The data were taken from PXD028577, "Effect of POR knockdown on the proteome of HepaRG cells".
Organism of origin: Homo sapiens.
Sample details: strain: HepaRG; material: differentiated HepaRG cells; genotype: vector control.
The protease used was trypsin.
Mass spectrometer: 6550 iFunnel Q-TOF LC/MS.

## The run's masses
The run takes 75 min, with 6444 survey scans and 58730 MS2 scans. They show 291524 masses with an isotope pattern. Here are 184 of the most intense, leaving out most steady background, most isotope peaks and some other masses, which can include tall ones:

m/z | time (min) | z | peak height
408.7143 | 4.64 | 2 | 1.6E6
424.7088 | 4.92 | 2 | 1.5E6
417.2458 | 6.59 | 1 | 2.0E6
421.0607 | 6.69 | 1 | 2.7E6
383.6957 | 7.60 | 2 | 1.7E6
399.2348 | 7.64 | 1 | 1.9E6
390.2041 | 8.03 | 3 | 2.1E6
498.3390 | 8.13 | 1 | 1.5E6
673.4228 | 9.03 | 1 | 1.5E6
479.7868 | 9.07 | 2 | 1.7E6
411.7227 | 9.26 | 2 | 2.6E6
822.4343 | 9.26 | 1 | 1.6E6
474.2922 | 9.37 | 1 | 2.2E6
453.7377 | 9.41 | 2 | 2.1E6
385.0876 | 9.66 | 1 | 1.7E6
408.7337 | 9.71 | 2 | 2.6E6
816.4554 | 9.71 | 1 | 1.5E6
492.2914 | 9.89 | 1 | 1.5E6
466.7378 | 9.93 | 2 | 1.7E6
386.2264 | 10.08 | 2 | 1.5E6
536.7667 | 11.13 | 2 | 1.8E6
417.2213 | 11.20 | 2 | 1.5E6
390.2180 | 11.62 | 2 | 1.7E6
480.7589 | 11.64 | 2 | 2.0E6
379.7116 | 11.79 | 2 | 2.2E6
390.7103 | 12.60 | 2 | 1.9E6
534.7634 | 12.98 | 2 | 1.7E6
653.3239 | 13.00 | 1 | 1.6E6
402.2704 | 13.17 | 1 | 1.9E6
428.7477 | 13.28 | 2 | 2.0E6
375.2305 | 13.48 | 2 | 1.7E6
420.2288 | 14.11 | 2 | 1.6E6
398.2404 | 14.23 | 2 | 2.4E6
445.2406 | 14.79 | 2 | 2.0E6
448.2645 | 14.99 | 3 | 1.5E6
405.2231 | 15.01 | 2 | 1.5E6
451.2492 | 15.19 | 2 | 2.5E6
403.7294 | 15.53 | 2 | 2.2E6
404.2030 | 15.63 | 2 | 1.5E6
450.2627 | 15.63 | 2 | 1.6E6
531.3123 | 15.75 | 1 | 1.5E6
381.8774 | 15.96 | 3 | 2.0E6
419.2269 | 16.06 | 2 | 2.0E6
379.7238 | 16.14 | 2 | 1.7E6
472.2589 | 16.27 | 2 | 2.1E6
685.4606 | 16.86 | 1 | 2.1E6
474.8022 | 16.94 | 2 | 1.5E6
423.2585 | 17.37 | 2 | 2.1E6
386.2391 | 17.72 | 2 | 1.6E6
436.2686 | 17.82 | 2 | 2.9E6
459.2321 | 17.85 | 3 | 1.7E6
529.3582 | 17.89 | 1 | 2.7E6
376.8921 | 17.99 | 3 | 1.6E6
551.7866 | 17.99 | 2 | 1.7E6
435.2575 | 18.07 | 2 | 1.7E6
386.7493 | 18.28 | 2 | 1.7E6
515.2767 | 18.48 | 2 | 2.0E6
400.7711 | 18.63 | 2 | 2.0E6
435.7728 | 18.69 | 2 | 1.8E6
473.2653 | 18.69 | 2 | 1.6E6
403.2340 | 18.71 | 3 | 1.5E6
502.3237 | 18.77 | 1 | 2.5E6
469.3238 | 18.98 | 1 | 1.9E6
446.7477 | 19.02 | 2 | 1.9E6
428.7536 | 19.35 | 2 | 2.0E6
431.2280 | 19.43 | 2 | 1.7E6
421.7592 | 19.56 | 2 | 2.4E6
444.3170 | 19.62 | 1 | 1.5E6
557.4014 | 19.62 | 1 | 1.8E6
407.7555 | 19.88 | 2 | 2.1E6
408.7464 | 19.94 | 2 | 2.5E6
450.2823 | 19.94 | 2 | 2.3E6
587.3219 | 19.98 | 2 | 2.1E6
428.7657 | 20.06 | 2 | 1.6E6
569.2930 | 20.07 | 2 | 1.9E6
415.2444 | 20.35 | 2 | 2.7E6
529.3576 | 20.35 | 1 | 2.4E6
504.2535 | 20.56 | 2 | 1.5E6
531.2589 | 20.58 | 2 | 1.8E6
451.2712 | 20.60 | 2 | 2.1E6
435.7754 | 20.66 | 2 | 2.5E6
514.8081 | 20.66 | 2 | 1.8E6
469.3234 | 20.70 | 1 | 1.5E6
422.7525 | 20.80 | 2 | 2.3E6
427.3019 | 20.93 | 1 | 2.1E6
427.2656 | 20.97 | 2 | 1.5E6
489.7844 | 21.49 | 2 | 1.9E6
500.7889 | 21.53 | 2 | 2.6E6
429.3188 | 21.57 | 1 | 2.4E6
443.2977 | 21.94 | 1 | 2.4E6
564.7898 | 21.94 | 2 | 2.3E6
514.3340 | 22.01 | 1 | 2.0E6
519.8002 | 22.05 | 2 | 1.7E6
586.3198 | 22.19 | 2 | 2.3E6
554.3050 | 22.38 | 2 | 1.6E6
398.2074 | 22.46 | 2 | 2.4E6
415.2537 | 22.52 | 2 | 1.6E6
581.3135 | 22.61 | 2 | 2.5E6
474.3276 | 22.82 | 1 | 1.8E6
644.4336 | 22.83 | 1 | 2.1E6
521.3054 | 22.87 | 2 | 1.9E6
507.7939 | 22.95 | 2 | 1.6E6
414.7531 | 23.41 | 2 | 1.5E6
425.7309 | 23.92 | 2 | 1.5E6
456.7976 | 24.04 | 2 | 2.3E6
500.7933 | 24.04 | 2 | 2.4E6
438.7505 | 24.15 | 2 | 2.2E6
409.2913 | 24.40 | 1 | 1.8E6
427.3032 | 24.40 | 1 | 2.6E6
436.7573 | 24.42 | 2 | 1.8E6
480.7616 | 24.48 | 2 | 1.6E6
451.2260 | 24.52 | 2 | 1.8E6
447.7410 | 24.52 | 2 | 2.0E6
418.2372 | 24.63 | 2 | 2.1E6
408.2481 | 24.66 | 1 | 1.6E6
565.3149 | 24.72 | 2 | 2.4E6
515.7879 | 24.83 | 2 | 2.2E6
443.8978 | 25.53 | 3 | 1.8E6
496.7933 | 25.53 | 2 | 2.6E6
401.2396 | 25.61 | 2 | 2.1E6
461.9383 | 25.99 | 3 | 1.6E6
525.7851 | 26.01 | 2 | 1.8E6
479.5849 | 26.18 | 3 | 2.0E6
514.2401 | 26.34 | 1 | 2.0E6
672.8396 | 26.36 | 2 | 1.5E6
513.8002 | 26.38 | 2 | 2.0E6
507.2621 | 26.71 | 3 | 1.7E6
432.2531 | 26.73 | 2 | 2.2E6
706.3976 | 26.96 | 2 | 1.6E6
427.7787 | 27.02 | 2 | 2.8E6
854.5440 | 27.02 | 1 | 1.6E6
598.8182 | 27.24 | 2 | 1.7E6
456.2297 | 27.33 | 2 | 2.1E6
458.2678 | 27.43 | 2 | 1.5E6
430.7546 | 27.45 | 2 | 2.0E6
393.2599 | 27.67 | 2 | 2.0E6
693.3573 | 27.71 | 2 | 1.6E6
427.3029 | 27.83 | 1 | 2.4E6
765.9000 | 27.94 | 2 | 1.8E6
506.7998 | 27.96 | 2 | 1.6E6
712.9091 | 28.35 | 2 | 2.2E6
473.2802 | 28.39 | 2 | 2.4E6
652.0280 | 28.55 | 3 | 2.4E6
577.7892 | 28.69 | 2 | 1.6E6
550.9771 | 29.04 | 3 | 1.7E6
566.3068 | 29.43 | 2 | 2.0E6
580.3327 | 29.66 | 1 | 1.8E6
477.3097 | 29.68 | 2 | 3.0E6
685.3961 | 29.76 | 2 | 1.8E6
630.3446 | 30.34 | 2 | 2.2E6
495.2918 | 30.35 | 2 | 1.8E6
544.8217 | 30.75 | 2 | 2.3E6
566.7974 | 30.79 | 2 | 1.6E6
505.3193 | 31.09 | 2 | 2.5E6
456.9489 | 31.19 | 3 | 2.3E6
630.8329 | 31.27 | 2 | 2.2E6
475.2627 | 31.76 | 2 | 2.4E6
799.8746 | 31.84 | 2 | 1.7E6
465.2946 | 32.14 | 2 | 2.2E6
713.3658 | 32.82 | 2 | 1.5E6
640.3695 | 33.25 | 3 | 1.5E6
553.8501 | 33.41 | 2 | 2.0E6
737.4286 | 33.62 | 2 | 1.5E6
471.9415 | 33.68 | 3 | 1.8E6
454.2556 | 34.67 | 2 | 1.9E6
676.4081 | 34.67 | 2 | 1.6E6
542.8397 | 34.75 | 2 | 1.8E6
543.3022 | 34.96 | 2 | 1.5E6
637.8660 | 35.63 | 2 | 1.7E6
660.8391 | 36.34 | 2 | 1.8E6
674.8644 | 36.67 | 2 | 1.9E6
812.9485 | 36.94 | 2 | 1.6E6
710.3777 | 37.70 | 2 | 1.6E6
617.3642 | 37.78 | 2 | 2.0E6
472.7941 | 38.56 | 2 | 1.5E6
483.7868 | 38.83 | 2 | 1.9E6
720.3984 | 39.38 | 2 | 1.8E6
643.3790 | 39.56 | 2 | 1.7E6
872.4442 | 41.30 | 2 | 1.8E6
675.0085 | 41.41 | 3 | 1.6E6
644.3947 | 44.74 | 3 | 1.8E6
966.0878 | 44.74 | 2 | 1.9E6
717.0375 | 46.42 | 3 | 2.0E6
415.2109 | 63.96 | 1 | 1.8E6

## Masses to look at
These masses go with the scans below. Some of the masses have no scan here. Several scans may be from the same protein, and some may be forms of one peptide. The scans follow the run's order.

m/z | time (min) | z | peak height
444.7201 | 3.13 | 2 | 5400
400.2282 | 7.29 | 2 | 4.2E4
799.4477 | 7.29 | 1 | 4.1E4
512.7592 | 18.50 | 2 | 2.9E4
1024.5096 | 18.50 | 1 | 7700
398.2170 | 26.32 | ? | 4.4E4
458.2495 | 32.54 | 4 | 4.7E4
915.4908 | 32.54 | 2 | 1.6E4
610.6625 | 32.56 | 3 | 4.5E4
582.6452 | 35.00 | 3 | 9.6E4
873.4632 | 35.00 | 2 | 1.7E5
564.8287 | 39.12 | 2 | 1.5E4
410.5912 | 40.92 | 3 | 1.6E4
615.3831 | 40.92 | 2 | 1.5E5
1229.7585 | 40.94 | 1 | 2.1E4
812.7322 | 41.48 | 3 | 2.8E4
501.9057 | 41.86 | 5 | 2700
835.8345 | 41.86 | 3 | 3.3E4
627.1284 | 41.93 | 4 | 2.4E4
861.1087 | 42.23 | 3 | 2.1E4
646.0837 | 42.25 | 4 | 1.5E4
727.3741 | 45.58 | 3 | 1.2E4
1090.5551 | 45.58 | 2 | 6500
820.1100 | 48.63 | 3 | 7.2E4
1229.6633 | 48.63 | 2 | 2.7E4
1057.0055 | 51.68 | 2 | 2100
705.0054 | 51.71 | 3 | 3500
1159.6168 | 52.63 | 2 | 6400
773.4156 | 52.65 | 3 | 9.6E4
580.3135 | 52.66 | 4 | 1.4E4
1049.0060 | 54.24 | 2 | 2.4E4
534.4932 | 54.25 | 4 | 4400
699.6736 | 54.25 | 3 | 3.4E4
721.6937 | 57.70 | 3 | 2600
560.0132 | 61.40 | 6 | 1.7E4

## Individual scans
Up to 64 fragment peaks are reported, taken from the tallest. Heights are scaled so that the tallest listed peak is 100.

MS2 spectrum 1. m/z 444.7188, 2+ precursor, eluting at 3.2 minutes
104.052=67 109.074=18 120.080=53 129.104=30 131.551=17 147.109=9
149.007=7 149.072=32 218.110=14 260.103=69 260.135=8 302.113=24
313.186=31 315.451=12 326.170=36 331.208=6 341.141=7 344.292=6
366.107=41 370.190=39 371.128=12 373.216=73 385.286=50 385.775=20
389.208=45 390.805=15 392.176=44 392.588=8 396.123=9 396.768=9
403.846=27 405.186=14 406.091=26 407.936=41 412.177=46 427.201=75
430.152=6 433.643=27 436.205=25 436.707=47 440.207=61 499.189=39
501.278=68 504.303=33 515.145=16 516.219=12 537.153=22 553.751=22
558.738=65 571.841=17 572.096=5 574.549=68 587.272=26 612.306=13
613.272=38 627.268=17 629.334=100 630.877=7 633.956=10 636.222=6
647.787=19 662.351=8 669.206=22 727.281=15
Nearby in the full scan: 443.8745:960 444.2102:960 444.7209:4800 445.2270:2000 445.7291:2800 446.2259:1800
Assignments: y5 at 629.33; y3 at 373.22; b2 at 260.10; y4 at 501.28; Imm-M at 104.05; b4-NH3 at 499.19; y6-H2O++ at 370.19; b5 at 613.27; parent-NH3++ at 436.21; y5-NH3 at 612.31; b4 at 516.22
Candidates, best first:
- MQQQPTR (98%)

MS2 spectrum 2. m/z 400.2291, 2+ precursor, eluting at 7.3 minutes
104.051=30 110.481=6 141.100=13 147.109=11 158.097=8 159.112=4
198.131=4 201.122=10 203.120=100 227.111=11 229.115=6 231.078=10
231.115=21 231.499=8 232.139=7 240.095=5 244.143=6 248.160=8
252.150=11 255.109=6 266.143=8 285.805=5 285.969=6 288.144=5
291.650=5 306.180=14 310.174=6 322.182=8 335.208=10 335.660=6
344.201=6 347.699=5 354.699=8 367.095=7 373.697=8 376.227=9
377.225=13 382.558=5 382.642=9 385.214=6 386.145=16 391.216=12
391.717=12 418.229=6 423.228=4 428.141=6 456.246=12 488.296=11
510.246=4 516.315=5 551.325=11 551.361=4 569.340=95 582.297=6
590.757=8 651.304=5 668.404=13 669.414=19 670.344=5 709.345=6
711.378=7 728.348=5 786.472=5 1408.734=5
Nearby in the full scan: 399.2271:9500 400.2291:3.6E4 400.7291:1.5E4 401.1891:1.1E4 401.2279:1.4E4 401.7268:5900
Assignments: a2 at 203.12; y5 at 569.34; Imm-M at 104.05; b2 at 231.12; y6 at 668.40; parent-NH3++ at 391.72; parent-H2O++ at 391.22; y5-H2O at 551.33; y2 at 248.16; y3 at 385.21; b3 at 344.20
Candidates, best first:
- MVIAHTK (95%)

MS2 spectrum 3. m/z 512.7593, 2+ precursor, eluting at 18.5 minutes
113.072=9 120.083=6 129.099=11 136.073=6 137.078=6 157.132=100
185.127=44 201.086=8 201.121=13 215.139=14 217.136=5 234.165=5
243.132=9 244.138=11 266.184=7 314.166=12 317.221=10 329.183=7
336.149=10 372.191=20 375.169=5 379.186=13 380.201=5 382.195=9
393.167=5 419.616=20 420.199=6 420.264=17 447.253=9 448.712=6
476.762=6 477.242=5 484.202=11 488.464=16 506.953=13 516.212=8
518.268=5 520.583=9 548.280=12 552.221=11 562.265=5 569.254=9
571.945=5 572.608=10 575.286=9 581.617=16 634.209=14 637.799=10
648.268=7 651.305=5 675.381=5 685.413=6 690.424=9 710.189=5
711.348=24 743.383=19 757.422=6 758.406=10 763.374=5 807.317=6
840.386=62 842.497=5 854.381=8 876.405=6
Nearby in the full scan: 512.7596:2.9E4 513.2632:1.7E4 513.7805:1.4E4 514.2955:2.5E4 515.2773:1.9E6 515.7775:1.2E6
Assignments: a2 at 157.13; y7 at 840.39; b2 at 185.13; y6 at 711.35; b5 at 548.28; b3 at 314.17; y3 at 317.22; Imm-Y at 136.07; b4 at 477.24
Candidates, best first:
- ALEYAC[Carbamidomethyl]GIK (99%)

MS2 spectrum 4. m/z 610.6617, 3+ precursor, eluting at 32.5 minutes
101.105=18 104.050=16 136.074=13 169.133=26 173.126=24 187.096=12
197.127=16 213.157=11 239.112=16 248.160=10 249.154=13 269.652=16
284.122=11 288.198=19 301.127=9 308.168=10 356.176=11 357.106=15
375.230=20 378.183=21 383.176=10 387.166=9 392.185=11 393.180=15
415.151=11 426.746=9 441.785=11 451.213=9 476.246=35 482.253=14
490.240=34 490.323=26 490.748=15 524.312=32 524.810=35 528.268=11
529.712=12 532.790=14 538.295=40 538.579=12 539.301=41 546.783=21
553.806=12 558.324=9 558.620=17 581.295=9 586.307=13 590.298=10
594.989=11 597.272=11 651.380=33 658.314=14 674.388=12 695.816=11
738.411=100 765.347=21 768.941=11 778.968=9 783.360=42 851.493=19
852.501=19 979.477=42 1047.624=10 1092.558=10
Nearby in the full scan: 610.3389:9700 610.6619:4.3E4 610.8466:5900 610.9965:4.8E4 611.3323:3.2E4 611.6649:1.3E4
Assignments: y6 at 738.41; b6 at 783.36; b8 at 979.48; y4 at 538.30; y9++ 13C at 524.81; b8++ at 490.24; y5 at 651.38; y9++ at 524.31; PV-CO internal at 169.13; b6-H2O at 765.35; b9++ at 546.78; y3 at 375.23; y7 at 851.49; y7 13C at 852.50; y2 at 288.20; PV internal at 197.13; Imm-M at 104.05; y4++ at 269.65; HT internal at 239.11; Imm-Y at 136.07; b6++ at 392.19; VI internal at 213.16; b6-H2O++ at 383.18; b10++ at 590.30; y9 at 1047.62; b9 at 1092.56; YH internal at 301.13; b10-H2O++ at 581.30; SLYS internal at 451.21
Candidates, best first:
- MYHHTIPVISLYSLR (99%)

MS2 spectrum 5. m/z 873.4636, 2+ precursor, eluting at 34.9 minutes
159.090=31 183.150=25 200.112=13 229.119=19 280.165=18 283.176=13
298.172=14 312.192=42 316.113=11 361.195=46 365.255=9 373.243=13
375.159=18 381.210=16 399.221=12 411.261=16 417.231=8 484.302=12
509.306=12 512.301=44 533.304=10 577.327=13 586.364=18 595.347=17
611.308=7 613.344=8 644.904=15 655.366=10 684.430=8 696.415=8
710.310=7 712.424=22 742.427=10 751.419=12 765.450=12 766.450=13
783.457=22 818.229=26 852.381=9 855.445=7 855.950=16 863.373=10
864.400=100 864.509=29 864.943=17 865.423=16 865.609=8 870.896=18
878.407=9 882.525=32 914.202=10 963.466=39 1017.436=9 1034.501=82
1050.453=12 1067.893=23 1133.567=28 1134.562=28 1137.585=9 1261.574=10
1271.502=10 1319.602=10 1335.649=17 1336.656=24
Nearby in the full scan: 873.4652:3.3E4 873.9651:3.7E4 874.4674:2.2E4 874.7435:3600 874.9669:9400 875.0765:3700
Assignments: y7 at 864.40; y9 at 1034.50; y2 at 361.20; b5 at 512.30; b3 at 312.19; y8 at 963.47; b9 at 882.53; Imm-W at 159.09; b9-H2O at 864.51; y10 13C at 1134.56; y10 at 1133.57; a2 at 183.15; y12 13C at 1336.66; b7 at 712.42; b8 at 783.46; PTV-H2O internal at 280.17; b6-H2O at 595.35; parent-NH3++ at 864.94; y12 at 1335.65; b4 at 411.26; PTV internal at 298.17; PTVT internal at 399.22; b8-H2O at 765.45; b6 at 613.34; a7 at 684.43
Candidates, best first:
- LPTVTTVAVPAGYDWR (99%)

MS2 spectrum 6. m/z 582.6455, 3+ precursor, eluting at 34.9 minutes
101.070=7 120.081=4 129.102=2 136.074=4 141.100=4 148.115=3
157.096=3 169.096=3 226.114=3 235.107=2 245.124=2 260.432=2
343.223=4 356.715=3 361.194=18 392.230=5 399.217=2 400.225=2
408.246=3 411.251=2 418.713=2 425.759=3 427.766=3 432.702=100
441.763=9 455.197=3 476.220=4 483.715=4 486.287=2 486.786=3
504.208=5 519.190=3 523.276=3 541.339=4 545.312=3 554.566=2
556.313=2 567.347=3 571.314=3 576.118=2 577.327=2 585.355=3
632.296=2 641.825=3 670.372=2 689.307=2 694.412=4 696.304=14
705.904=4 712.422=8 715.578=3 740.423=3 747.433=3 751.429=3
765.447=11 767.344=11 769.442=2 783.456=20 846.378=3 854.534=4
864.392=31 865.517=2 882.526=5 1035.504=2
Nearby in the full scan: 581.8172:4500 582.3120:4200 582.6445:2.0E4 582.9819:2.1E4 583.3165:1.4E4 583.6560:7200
The same neutral mass as scan 5, at another charge and at about the same time. Shared peaks include that scan's b4, b7, b8, b9, y2 and y7.
Assignments: y7++ at 432.70; y7 at 864.39; b8 at 783.46; y2 at 361.19; y5 at 696.30; b8-H2O at 765.45; y6 at 767.34; b7 at 712.42; PAGYD internal at 504.21; b9 at 882.53; b7-H2O at 694.41; a9 at 854.53; Imm-Y at 136.07; PA-CO internal at 141.10; y3 at 476.22; y7-H2O at 846.38; PA internal at 169.10; b4 at 411.25
Candidates, best first:
- LPTVTTVAVPAGYDWR (90%)

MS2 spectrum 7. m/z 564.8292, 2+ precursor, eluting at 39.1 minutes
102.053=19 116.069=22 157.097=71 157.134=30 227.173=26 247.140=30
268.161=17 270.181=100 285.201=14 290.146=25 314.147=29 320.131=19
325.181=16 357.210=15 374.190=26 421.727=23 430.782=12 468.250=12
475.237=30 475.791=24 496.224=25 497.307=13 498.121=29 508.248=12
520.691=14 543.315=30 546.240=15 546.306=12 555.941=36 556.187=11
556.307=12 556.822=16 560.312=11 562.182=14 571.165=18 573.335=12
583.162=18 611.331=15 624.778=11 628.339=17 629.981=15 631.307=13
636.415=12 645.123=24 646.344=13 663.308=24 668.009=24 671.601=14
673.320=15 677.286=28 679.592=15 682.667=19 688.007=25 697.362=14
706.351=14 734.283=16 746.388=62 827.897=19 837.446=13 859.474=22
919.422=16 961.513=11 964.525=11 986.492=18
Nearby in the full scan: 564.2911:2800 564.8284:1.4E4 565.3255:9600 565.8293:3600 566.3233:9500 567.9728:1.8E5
Assignments: b2 at 270.18; b1 at 157.10; y6 at 746.39; y3 at 475.24; y7-NH3++ at 421.73; y7 at 859.47; parent-NH3++ at 556.31; b6-H2O at 636.42
Candidates, best first:
- [Carbamyl]-LLIGTLYHR (85%)
- other (15%)

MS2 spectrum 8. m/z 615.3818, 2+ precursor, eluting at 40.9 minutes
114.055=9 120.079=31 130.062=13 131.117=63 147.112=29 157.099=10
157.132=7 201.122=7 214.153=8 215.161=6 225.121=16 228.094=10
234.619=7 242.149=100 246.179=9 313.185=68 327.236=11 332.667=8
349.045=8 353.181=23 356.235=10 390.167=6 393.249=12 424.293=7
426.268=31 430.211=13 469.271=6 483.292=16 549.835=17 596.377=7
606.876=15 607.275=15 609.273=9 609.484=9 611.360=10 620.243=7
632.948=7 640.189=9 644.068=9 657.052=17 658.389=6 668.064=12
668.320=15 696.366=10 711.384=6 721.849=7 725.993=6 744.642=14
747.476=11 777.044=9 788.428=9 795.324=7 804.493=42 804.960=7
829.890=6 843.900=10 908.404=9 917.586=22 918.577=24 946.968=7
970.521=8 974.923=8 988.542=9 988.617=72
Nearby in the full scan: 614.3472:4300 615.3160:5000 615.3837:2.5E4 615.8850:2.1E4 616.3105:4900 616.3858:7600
Assignments: b2 at 242.15; y9 at 988.62; b3 at 313.19; y7 at 804.49; b4 at 426.27; Imm-F at 120.08; y1 at 147.11; y8 at 917.59; b2-NH3 at 225.12; b5 at 483.29; parent-NH3++ at 606.88; y3 at 393.25; y6 at 747.48; y2 at 246.18; a2 at 214.15; b6 at 596.38
Candidates, best first:
- LQALGLQLFVK (99%)

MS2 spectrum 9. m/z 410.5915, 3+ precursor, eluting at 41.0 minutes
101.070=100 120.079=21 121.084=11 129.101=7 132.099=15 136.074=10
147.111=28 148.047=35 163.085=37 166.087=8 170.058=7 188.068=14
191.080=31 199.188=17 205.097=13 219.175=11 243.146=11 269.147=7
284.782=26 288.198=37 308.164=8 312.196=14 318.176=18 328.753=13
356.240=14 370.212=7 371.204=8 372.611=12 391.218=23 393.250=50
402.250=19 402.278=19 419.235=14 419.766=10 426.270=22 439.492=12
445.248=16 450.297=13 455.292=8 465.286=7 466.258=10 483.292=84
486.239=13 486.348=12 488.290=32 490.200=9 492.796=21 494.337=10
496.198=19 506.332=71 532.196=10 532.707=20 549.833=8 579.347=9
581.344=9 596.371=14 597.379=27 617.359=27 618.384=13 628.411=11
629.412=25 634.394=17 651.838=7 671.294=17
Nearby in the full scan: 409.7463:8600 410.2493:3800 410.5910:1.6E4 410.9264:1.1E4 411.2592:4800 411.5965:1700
Same neutral mass as scan 8, at another charge and at about the same time. The peaks in common include scan 8's b4, b5, b6, y1 and y3.
Assignments: Imm-Q at 101.07; b5 at 483.29; y4 at 506.33; y3 at 393.25; y1 at 147.11; y5-NH3 at 617.36; b4 at 426.27; Imm-F at 120.08; y5 at 634.39; b6 at 596.37; b5-NH3 at 466.26; b6-NH3 at 579.35; b5-H2O at 465.29; y1-H2O at 129.10
Candidates, best first:
- LQALGLQLFVK (99%)

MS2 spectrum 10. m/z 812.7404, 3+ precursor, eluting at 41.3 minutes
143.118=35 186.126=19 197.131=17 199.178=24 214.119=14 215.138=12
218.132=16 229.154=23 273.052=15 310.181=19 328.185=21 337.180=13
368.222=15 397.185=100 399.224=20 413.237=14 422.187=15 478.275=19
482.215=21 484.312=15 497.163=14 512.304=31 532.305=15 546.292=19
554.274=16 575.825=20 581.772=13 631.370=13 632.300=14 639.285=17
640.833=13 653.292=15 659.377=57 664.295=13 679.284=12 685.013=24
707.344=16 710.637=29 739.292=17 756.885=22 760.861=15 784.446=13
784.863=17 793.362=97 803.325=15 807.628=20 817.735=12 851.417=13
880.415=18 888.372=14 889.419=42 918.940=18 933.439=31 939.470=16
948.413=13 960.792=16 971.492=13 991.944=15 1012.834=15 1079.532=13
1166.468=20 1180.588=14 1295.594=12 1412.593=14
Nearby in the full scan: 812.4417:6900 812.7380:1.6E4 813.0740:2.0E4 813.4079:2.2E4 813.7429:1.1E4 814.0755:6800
Assignments: y8++ at 397.19; y8 at 793.36; b6 at 659.38; y18++ at 889.42; b5 at 512.30; b3 at 328.19; b4 at 399.22; y18-H2O++ at 880.42; y6 at 639.29; a5 at 484.31; LDAL internal at 413.24; y12-NH3++ at 581.77; y7-NH3 at 679.28
Candidates, best first:
- VLDALFPC[Carbamidomethyl]VQGGTTAIPGAFGC[Carbamidomethyl]GK (90%)

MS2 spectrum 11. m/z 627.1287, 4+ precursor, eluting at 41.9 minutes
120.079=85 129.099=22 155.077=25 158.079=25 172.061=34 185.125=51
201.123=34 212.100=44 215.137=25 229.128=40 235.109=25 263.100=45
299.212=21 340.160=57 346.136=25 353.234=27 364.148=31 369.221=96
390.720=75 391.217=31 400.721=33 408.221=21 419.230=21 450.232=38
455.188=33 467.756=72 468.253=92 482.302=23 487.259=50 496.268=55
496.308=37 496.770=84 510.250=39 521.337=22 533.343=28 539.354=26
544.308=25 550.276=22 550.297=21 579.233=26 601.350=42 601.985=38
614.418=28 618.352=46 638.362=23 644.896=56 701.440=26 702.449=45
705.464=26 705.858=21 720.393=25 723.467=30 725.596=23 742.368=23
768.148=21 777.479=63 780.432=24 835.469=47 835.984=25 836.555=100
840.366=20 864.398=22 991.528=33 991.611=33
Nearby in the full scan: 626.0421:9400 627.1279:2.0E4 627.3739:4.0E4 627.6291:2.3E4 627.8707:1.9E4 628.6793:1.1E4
Assignments: b8 at 836.56; y3 at 369.22; y7++ at 390.72; y9++ at 467.76; b15-H2O++ at 777.48; PNQ internal at 340.16; b12++ at 644.90; y10++ at 496.27; b2 at 185.13; y10-H2O++ at 487.26; y16++ at 835.47; GPG internal at 212.10; y10 at 991.53; b7 at 723.47; b7-H2O++ at 353.23; b7-H2O at 705.46; b13++ at 701.44; y7 at 780.43; y4 at 482.30; y8++ at 419.23
Candidates, best first:
- ALLKPLSIPNQLLLGPGPSNLPPR (90%)

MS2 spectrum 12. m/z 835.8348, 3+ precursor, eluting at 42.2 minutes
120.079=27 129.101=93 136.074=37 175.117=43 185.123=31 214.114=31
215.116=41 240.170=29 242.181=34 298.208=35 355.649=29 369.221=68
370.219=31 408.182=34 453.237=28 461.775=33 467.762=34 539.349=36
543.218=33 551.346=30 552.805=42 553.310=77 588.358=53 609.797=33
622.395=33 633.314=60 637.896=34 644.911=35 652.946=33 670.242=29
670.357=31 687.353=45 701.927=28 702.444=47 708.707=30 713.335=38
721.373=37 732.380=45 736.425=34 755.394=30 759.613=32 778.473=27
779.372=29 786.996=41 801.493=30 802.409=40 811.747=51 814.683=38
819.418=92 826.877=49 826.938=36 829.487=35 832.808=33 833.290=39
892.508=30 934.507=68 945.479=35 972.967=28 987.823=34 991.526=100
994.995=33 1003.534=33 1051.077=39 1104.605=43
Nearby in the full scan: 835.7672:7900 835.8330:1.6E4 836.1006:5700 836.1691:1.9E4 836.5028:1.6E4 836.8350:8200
The same neutral mass as scan 11, in a different charge state and at about the same time. Shared peaks include that scan's b2, b12++, y3, y9++ and y10.
Assignments: y10 at 991.53; y3 at 369.22; y9 at 934.51; b11++ at 588.36; y11 at 1104.61; y1 at 175.12; y11++ at 552.81; y16-NH3++ at 826.94; b12++ at 644.91; b3 at 298.21; y9++ at 467.76; b2 at 185.12
Candidates, best first:
- ALLKPLSIPNQLLLGPGPSNLPPR (90%)

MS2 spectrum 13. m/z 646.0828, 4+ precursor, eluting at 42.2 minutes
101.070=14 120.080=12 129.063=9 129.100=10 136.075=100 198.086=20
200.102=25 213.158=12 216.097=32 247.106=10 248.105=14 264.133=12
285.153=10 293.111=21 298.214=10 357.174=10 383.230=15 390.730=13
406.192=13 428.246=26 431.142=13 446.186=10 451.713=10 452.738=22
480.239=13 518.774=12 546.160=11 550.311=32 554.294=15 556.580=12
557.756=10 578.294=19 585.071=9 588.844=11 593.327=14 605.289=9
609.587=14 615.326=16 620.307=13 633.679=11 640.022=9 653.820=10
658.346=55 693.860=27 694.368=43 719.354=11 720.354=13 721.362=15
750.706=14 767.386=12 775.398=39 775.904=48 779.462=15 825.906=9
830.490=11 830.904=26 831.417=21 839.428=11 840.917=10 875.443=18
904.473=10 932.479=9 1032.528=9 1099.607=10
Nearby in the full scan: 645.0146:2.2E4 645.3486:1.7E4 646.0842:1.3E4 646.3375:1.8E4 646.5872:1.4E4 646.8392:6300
Assignments: Imm-Y at 136.08; y11++ at 658.35; y13++ 13C at 775.90; y12++ 13C at 694.37; y13++ at 775.40; y9++ at 550.31; b2 at 216.10; y12++ at 693.86; b4 at 428.25; y14-NH3++ at 830.90; b2-H2O at 198.09; Imm-Q at 101.07; b6 at 720.35; y14++ at 839.43; b8 at 904.47; y9 at 1099.61; b9 at 1032.53
Candidates, best first:
- TNVLYELAQYASEPSEQELLRK (90%)

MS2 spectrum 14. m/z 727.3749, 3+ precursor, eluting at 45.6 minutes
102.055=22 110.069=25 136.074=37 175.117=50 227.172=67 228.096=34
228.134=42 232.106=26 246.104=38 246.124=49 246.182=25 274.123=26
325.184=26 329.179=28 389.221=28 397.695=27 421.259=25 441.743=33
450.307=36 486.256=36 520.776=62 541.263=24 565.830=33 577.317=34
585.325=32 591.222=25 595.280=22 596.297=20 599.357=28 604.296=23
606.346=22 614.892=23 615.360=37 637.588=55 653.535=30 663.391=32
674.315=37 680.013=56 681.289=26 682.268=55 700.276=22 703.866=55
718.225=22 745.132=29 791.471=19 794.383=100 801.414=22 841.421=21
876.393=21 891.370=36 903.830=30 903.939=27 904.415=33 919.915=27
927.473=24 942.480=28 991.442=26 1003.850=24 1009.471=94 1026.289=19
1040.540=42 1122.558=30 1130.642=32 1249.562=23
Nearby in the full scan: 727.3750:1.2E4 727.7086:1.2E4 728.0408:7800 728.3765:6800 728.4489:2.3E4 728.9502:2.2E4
Assignments: y6 at 794.38; y9 at 1009.47; y1 at 175.12; a2 at 246.12; b10-H2O at 1040.54; LGG internal at 228.13; Imm-Y at 136.07; y10 at 1122.56; b5 at 599.36; ASLG internal at 329.18; y6++ at 397.70; b2 at 274.12; b7 at 801.41; y11-H2O++ at 596.30
Candidates, best first:
- C[Carbamidomethyl]LLLVDSVASLGGTPLYMDR (90%)

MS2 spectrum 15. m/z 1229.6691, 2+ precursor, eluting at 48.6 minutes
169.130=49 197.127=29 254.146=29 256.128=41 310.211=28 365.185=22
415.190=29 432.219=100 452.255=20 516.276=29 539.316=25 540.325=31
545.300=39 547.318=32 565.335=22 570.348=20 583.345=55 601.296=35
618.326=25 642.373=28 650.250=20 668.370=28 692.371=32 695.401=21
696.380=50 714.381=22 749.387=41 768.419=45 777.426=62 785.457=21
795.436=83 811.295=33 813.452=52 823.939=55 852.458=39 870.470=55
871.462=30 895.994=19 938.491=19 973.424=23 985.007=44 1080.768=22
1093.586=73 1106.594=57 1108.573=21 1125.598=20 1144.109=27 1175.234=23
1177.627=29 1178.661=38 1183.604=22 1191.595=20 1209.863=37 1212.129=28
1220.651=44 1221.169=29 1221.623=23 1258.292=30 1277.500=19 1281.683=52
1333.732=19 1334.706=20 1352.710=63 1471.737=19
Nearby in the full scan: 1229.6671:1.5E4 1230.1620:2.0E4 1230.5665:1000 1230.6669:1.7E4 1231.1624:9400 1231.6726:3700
Assignments: y3 at 432.22; b8-H2O at 795.44; b15 at 1352.71; y9 at 1106.59; b9 at 870.47; b6 at 583.35; b8 at 813.45; b14 at 1281.68; b7-H2O at 696.38; parent-H2O++ at 1220.65; y6 at 749.39; b3-H2O at 256.13; y4 at 545.30; b9-H2O at 852.46; y5 at 692.37; PV internal at 197.13; y10 at 1177.63; y3-NH3 at 415.19; PVI internal at 310.21; b6-H2O at 565.34; b7 at 714.38; a8 at 785.46; b5-H2O at 452.26; b12 at 1125.60; b15-H2O at 1334.71; y18++ at 938.49; y12 at 1333.73
Candidates, best first:
- ATTPVIMVGPGTGVAPFIGFIQER (90%)

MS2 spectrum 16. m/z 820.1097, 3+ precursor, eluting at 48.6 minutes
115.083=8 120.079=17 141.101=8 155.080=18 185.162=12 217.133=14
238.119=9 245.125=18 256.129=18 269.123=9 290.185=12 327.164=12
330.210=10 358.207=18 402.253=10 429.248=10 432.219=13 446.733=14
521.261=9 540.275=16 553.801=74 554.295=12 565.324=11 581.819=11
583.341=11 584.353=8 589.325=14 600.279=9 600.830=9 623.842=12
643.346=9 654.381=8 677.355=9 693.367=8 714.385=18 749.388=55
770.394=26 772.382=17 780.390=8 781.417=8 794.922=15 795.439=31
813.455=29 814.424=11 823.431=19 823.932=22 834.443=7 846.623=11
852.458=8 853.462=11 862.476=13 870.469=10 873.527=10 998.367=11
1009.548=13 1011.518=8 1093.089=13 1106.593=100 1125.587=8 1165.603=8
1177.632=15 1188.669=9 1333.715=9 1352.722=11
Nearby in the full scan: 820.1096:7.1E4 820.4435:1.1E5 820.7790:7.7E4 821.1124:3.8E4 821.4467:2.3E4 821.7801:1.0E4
The same neutral mass as scan 15, in a different charge state and at about the same time. Recurring here: that scan's b9, b12, b15, y3, y6, y9, y10 and y12.
Assignments: y9 at 1106.59; y9++ at 553.80; y6 at 749.39; b8-H2O at 795.44; b8 at 813.46; y16++ 13C at 823.93; y16++ at 823.43; b3-H2O at 256.13; b2-H2O at 155.08; PF internal at 245.13; b7 at 714.39; Imm-F at 120.08; y15++ at 794.92; y10 at 1177.63; y10++ at 589.33; PF-CO internal at 217.13; y7 at 862.48; y8 at 1009.55; y21++ at 1093.09; y3 at 432.22; parent-NH3+++ at 814.42; b6-H2O at 565.32; b6 at 583.34; b15 at 1352.72; APFI internal at 429.25; b9 at 870.47; y12 at 1333.72; b9-H2O at 852.46; b12 at 1125.59
Candidates, best first:
- ATTPVIMVGPGTGVAPFIGFIQER (99%)

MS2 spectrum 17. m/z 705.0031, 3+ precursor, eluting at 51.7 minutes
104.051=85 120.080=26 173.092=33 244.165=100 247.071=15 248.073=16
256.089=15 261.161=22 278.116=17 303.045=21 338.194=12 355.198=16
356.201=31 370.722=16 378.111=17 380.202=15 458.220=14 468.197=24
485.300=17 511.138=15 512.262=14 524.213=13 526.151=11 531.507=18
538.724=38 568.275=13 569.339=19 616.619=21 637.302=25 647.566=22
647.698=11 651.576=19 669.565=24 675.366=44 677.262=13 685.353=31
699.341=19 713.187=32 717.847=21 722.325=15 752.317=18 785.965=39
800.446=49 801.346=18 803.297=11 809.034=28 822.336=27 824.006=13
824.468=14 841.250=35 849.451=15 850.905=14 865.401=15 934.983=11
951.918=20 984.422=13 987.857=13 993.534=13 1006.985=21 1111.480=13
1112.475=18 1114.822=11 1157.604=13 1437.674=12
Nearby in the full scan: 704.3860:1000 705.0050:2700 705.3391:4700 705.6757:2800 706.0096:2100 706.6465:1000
Assignments: y2 at 244.17; Imm-M at 104.05; y7 at 800.45; Imm-F at 120.08; b6 at 637.30; parent-NH3+++ at 699.34; b7 at 752.32; y4 at 485.30; MDM internal at 378.11; y3-NH3 at 355.20; b8 at 865.40; y16-NH3++ at 850.91; b5 at 524.21; b10 at 1111.48
Candidates, best first:
- M[Oxidation]FTAGIDLMDMASDILQPK (90%)

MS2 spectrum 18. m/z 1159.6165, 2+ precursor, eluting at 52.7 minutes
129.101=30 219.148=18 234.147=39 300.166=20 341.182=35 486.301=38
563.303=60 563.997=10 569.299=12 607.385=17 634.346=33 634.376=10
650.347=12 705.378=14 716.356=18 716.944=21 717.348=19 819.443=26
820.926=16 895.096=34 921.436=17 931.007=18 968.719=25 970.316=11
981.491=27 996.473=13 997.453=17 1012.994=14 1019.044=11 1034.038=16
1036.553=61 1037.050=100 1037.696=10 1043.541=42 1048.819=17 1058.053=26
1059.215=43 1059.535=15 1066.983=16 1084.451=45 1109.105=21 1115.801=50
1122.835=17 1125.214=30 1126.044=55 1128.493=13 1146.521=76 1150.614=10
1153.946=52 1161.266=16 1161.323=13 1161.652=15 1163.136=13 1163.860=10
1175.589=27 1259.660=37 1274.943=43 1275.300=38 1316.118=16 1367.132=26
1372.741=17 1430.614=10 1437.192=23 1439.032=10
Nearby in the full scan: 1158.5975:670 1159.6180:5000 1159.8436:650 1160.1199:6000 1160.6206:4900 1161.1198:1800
Assignments: y20++ 13C at 1037.05; y20++ at 1036.55; y5 at 563.30; y2 at 234.15; y13 at 1259.66; PDK internal at 341.18; y6 at 634.35; y1-H2O at 129.10; a2 at 219.15; b6 at 716.36; y14 at 1372.74; b20-H2O++ at 1034.04; b9 at 1059.54; y7 at 705.38; b5-H2O at 569.30; parent-H2O++ at 1150.61
Candidates, best first:
- VFPDKEVMLDAALALAAEISSK (90%)

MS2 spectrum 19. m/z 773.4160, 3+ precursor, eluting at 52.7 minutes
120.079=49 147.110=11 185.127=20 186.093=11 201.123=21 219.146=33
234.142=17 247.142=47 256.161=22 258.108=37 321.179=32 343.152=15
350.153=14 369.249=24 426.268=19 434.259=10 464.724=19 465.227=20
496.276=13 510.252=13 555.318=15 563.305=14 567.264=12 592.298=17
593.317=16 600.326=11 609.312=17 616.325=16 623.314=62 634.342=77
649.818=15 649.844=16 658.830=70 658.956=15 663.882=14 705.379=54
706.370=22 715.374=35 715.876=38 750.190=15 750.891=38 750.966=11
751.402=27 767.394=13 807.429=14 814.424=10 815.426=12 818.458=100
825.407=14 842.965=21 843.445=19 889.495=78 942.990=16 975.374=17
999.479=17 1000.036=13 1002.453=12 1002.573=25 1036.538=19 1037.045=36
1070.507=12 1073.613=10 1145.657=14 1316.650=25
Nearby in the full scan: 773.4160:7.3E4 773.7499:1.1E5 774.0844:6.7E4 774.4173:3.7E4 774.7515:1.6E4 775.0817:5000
Same neutral mass as scan 18, in a different charge state and at about the same time. The peaks in common include scan 18's y2, y5, y6, y7 and y20++.
Assignments: y8 at 818.46; y9 at 889.50; y6 at 634.34; b12++ at 658.83; b11++ at 623.31; y7 at 705.38; Imm-F at 120.08; b2 at 247.14; b13++ 13C at 715.88; b14++ at 750.89; DAA internal at 258.11; y20++ 13C at 1037.05; b13++ at 715.37; a2 at 219.15; y3 at 321.18; y10 at 1002.57; b12 at 1316.65; ALAL internal at 369.25; b13-H2O++ at 706.37; b16++ at 842.97; IS internal at 201.12; AL internal at 185.13; b8-NH3++ at 465.23; b8-H2O++ at 464.72; y20++ at 1036.54; y2 at 234.14; y6-H2O at 616.33; b18++ at 942.99; b12-H2O++ at 649.82; b15++ at 807.43; y5 at 563.31; b7 at 815.43; y1 at 147.11; y4 at 434.26; y11 at 1073.61
Candidates, best first:
- VFPDKEVMLDAALALAAEISSK (99%)

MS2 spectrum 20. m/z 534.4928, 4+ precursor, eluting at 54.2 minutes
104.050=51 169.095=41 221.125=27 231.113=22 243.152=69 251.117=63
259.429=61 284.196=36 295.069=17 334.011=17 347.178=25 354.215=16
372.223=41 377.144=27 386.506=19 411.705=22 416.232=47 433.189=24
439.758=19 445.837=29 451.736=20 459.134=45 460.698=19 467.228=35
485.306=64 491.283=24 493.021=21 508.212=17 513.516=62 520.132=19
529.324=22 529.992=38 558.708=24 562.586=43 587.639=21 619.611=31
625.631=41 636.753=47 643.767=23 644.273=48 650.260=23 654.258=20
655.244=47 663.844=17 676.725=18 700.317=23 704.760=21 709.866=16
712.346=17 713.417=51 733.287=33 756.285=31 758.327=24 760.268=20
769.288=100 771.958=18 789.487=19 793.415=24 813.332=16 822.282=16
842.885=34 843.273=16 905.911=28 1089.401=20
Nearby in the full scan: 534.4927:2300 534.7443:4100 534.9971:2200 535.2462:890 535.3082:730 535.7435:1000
Assignments: y4 at 485.31; a2 at 251.12; y6 at 713.42; y3 at 372.22; parent-H2O++++ at 529.99; y15++ at 842.89; b4-H2O at 433.19; y11++ at 643.77; y12++ at 700.32; y3-H2O at 354.22
Candidates, best first:
- MFTAGIDLMDMASDILQPK with a calcium ion in place of two protons (+37.947 Da); the site is not settled (40%)
- other (60%)

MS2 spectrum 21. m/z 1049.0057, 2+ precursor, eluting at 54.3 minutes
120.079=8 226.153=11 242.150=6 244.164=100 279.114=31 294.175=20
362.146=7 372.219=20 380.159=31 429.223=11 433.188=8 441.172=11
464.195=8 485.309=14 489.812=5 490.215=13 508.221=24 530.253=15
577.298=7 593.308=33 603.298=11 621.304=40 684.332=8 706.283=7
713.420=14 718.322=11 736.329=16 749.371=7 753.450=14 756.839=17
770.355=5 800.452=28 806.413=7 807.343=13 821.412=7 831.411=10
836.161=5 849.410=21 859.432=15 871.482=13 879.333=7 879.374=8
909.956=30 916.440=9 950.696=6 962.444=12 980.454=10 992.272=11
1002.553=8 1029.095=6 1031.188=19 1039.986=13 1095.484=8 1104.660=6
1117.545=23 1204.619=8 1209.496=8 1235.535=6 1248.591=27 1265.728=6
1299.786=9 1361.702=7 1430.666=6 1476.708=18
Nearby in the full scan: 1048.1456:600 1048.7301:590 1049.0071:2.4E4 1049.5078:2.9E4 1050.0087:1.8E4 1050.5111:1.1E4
Relative to scan 17, the neutral mass is about 15.99 Da lighter. Shared peaks include that scan's y2, y4 and y7. Moved by the same mass: scan 17's b5 to 508.22, b6 to 621.30, b7 to 736.33, b8 to 849.41, b10 to 1095.48.
Assignments: y2 at 244.16; b6 at 621.30; a6 at 593.31; b2 at 279.11; b3 at 380.16; y17++ at 909.96; y7 at 800.45; y11 at 1248.59; b5 at 508.22; y10 at 1117.55; b8 at 849.41; y3 at 372.22; y13 at 1476.71; b7 at 736.33; y16++ at 859.43; y6 at 713.42; y4 at 485.31; b5-H2O at 490.22; y8 at 871.48; parent-H2O++ at 1039.99; b9-H2O at 962.44; b6-H2O at 603.30; y2-H2O at 226.15; b7-H2O at 718.32; b9 at 980.45; b8-H2O at 831.41; b4-H2O at 433.19; Imm-F at 120.08; b10 at 1095.48; y12 at 1361.70; LQ internal at 242.15
Candidates, best first:
- MFTAGIDLMDMASDILQPK (99%)

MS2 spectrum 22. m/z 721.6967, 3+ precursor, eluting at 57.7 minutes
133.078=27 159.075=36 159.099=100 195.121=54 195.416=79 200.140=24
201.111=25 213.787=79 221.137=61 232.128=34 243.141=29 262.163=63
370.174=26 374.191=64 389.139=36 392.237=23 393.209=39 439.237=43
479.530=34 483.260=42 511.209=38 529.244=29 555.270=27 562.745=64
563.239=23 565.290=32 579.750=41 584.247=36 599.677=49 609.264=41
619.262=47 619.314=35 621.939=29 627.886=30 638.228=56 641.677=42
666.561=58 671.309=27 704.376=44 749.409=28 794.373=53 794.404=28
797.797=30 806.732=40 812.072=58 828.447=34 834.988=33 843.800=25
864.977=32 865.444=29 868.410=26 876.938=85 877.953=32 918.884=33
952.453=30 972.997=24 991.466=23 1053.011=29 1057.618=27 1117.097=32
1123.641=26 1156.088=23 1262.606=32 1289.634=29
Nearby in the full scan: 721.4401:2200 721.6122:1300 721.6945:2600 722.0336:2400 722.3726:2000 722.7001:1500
Assignments: y6 at 794.37; b4 at 483.26; y4 at 584.25; y12-H2O at 1262.61; y8 at 952.45; b8-H2O at 865.44; b3 at 370.17; y9-H2O at 991.47
Candidates, best first:
- C[Pyro-carbamidomethyl]LLLVDSVASLGGTPLYMDR (40%)
- other (60%)

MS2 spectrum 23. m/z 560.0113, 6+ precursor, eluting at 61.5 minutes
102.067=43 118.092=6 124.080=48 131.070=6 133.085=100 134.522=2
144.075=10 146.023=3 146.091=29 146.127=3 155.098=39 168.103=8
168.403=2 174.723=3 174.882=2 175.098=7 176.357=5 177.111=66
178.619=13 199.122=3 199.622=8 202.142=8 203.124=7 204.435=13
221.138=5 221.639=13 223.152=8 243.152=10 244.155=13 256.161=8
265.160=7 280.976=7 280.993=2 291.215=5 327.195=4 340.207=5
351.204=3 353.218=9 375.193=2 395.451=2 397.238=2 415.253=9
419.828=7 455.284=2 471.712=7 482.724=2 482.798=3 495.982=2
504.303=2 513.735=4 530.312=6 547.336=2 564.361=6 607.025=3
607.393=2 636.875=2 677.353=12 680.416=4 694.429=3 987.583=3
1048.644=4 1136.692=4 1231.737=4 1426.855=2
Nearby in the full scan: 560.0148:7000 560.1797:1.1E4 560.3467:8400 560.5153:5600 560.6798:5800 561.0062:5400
Assignments: no ion series assigned
Candidates, best first: no peptide assigned

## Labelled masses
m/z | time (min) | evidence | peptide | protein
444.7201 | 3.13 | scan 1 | MQQQPTR | ABCF3
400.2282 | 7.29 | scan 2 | MVIAHTK | GUSB
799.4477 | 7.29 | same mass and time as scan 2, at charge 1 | MVIAHTK | GUSB
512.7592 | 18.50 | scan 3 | ALEYAC[Carbamidomethyl]GIK | LHPP
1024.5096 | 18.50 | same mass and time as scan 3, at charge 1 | ALEYAC[Carbamidomethyl]GIK | LHPP
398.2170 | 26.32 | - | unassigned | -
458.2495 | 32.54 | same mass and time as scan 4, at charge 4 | MYHHTIPVISLYSLR | AGXT
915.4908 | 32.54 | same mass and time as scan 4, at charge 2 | MYHHTIPVISLYSLR | AGXT
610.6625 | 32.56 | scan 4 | MYHHTIPVISLYSLR | AGXT
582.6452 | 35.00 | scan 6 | LPTVTTVAVPAGYDWR | AGXT
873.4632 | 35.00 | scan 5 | LPTVTTVAVPAGYDWR | AGXT
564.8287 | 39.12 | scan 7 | [Carbamyl]-LLIGTLYHR | PON2
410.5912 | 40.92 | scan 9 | LQALGLQLFVK | AGXT
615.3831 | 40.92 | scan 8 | LQALGLQLFVK | AGXT
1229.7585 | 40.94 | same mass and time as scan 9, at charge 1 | LQALGLQLFVK | AGXT
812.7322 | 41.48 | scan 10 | VLDALFPC[Carbamidomethyl]VQGGTTAIPGAFGC[Carbamidomethyl]GK | ATP6V1A
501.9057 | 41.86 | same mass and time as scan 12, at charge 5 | ALLKPLSIPNQLLLGPGPSNLPPR | AGXT
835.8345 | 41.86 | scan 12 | ALLKPLSIPNQLLLGPGPSNLPPR | AGXT
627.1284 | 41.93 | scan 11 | ALLKPLSIPNQLLLGPGPSNLPPR | AGXT
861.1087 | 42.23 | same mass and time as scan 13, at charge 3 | TNVLYELAQYASEPSEQELLRK | POR
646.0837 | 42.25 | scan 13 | TNVLYELAQYASEPSEQELLRK | POR
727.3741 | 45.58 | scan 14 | C[Carbamidomethyl]LLLVDSVASLGGTPLYMDR | AGXT
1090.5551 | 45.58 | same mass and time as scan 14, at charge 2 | C[Carbamidomethyl]LLLVDSVASLGGTPLYMDR | AGXT
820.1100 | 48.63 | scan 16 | ATTPVIMVGPGTGVAPFIGFIQER | POR
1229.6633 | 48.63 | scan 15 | ATTPVIMVGPGTGVAPFIGFIQER | POR
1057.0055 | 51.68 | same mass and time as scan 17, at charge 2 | M[Oxidation]FTAGIDLMDMASDILQPK | ECH1
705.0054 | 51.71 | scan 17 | M[Oxidation]FTAGIDLMDMASDILQPK | ECH1
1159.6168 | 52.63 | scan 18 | VFPDKEVMLDAALALAAEISSK | ECH1
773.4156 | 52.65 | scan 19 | VFPDKEVMLDAALALAAEISSK | ECH1
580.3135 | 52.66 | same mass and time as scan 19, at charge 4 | VFPDKEVMLDAALALAAEISSK | ECH1
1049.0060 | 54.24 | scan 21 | MFTAGIDLMDMASDILQPK | ECH1
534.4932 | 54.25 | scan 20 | MFTAGIDLMDMASDILQPK plus a calcium ion in place of two protons (+37.947 Da), site not determined (only a guess) | ECH1, if the peptide is right
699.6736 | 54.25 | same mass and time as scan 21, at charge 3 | MFTAGIDLMDMASDILQPK | ECH1
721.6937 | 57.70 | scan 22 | C[Pyro-carbamidomethyl]LLLVDSVASLGGTPLYMDR (only a guess) | AGXT, if the peptide is right
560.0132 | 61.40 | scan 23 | unassigned | -

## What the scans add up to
- Scans 4, 5, 6, 8, 9, 11, 12 and 14: 5 peptides of Alanine--glyoxylate aminotransferase (AGXT, P21549). These scans cover residues 13-36, 178-197, 259-273, 302-312 and 318-333 of its 392 residues. Scan 22 may belong here too.
- Scans 13, 15 and 16: 2 peptides of NADPH--cytochrome P450 reductase (POR, P16435). These scans cover residues 383-404 and 524-547 of its 677 residues.
- Scans 17, 18, 19 and 21: 2 peptides of Delta(3,5)-Delta(2,4)-dienoyl-CoA isomerase, mitochondrial (ECH1, Q13011). These scans cover residues 113-131 and 246-267 of its 328 residues. Scan 20 may belong here too.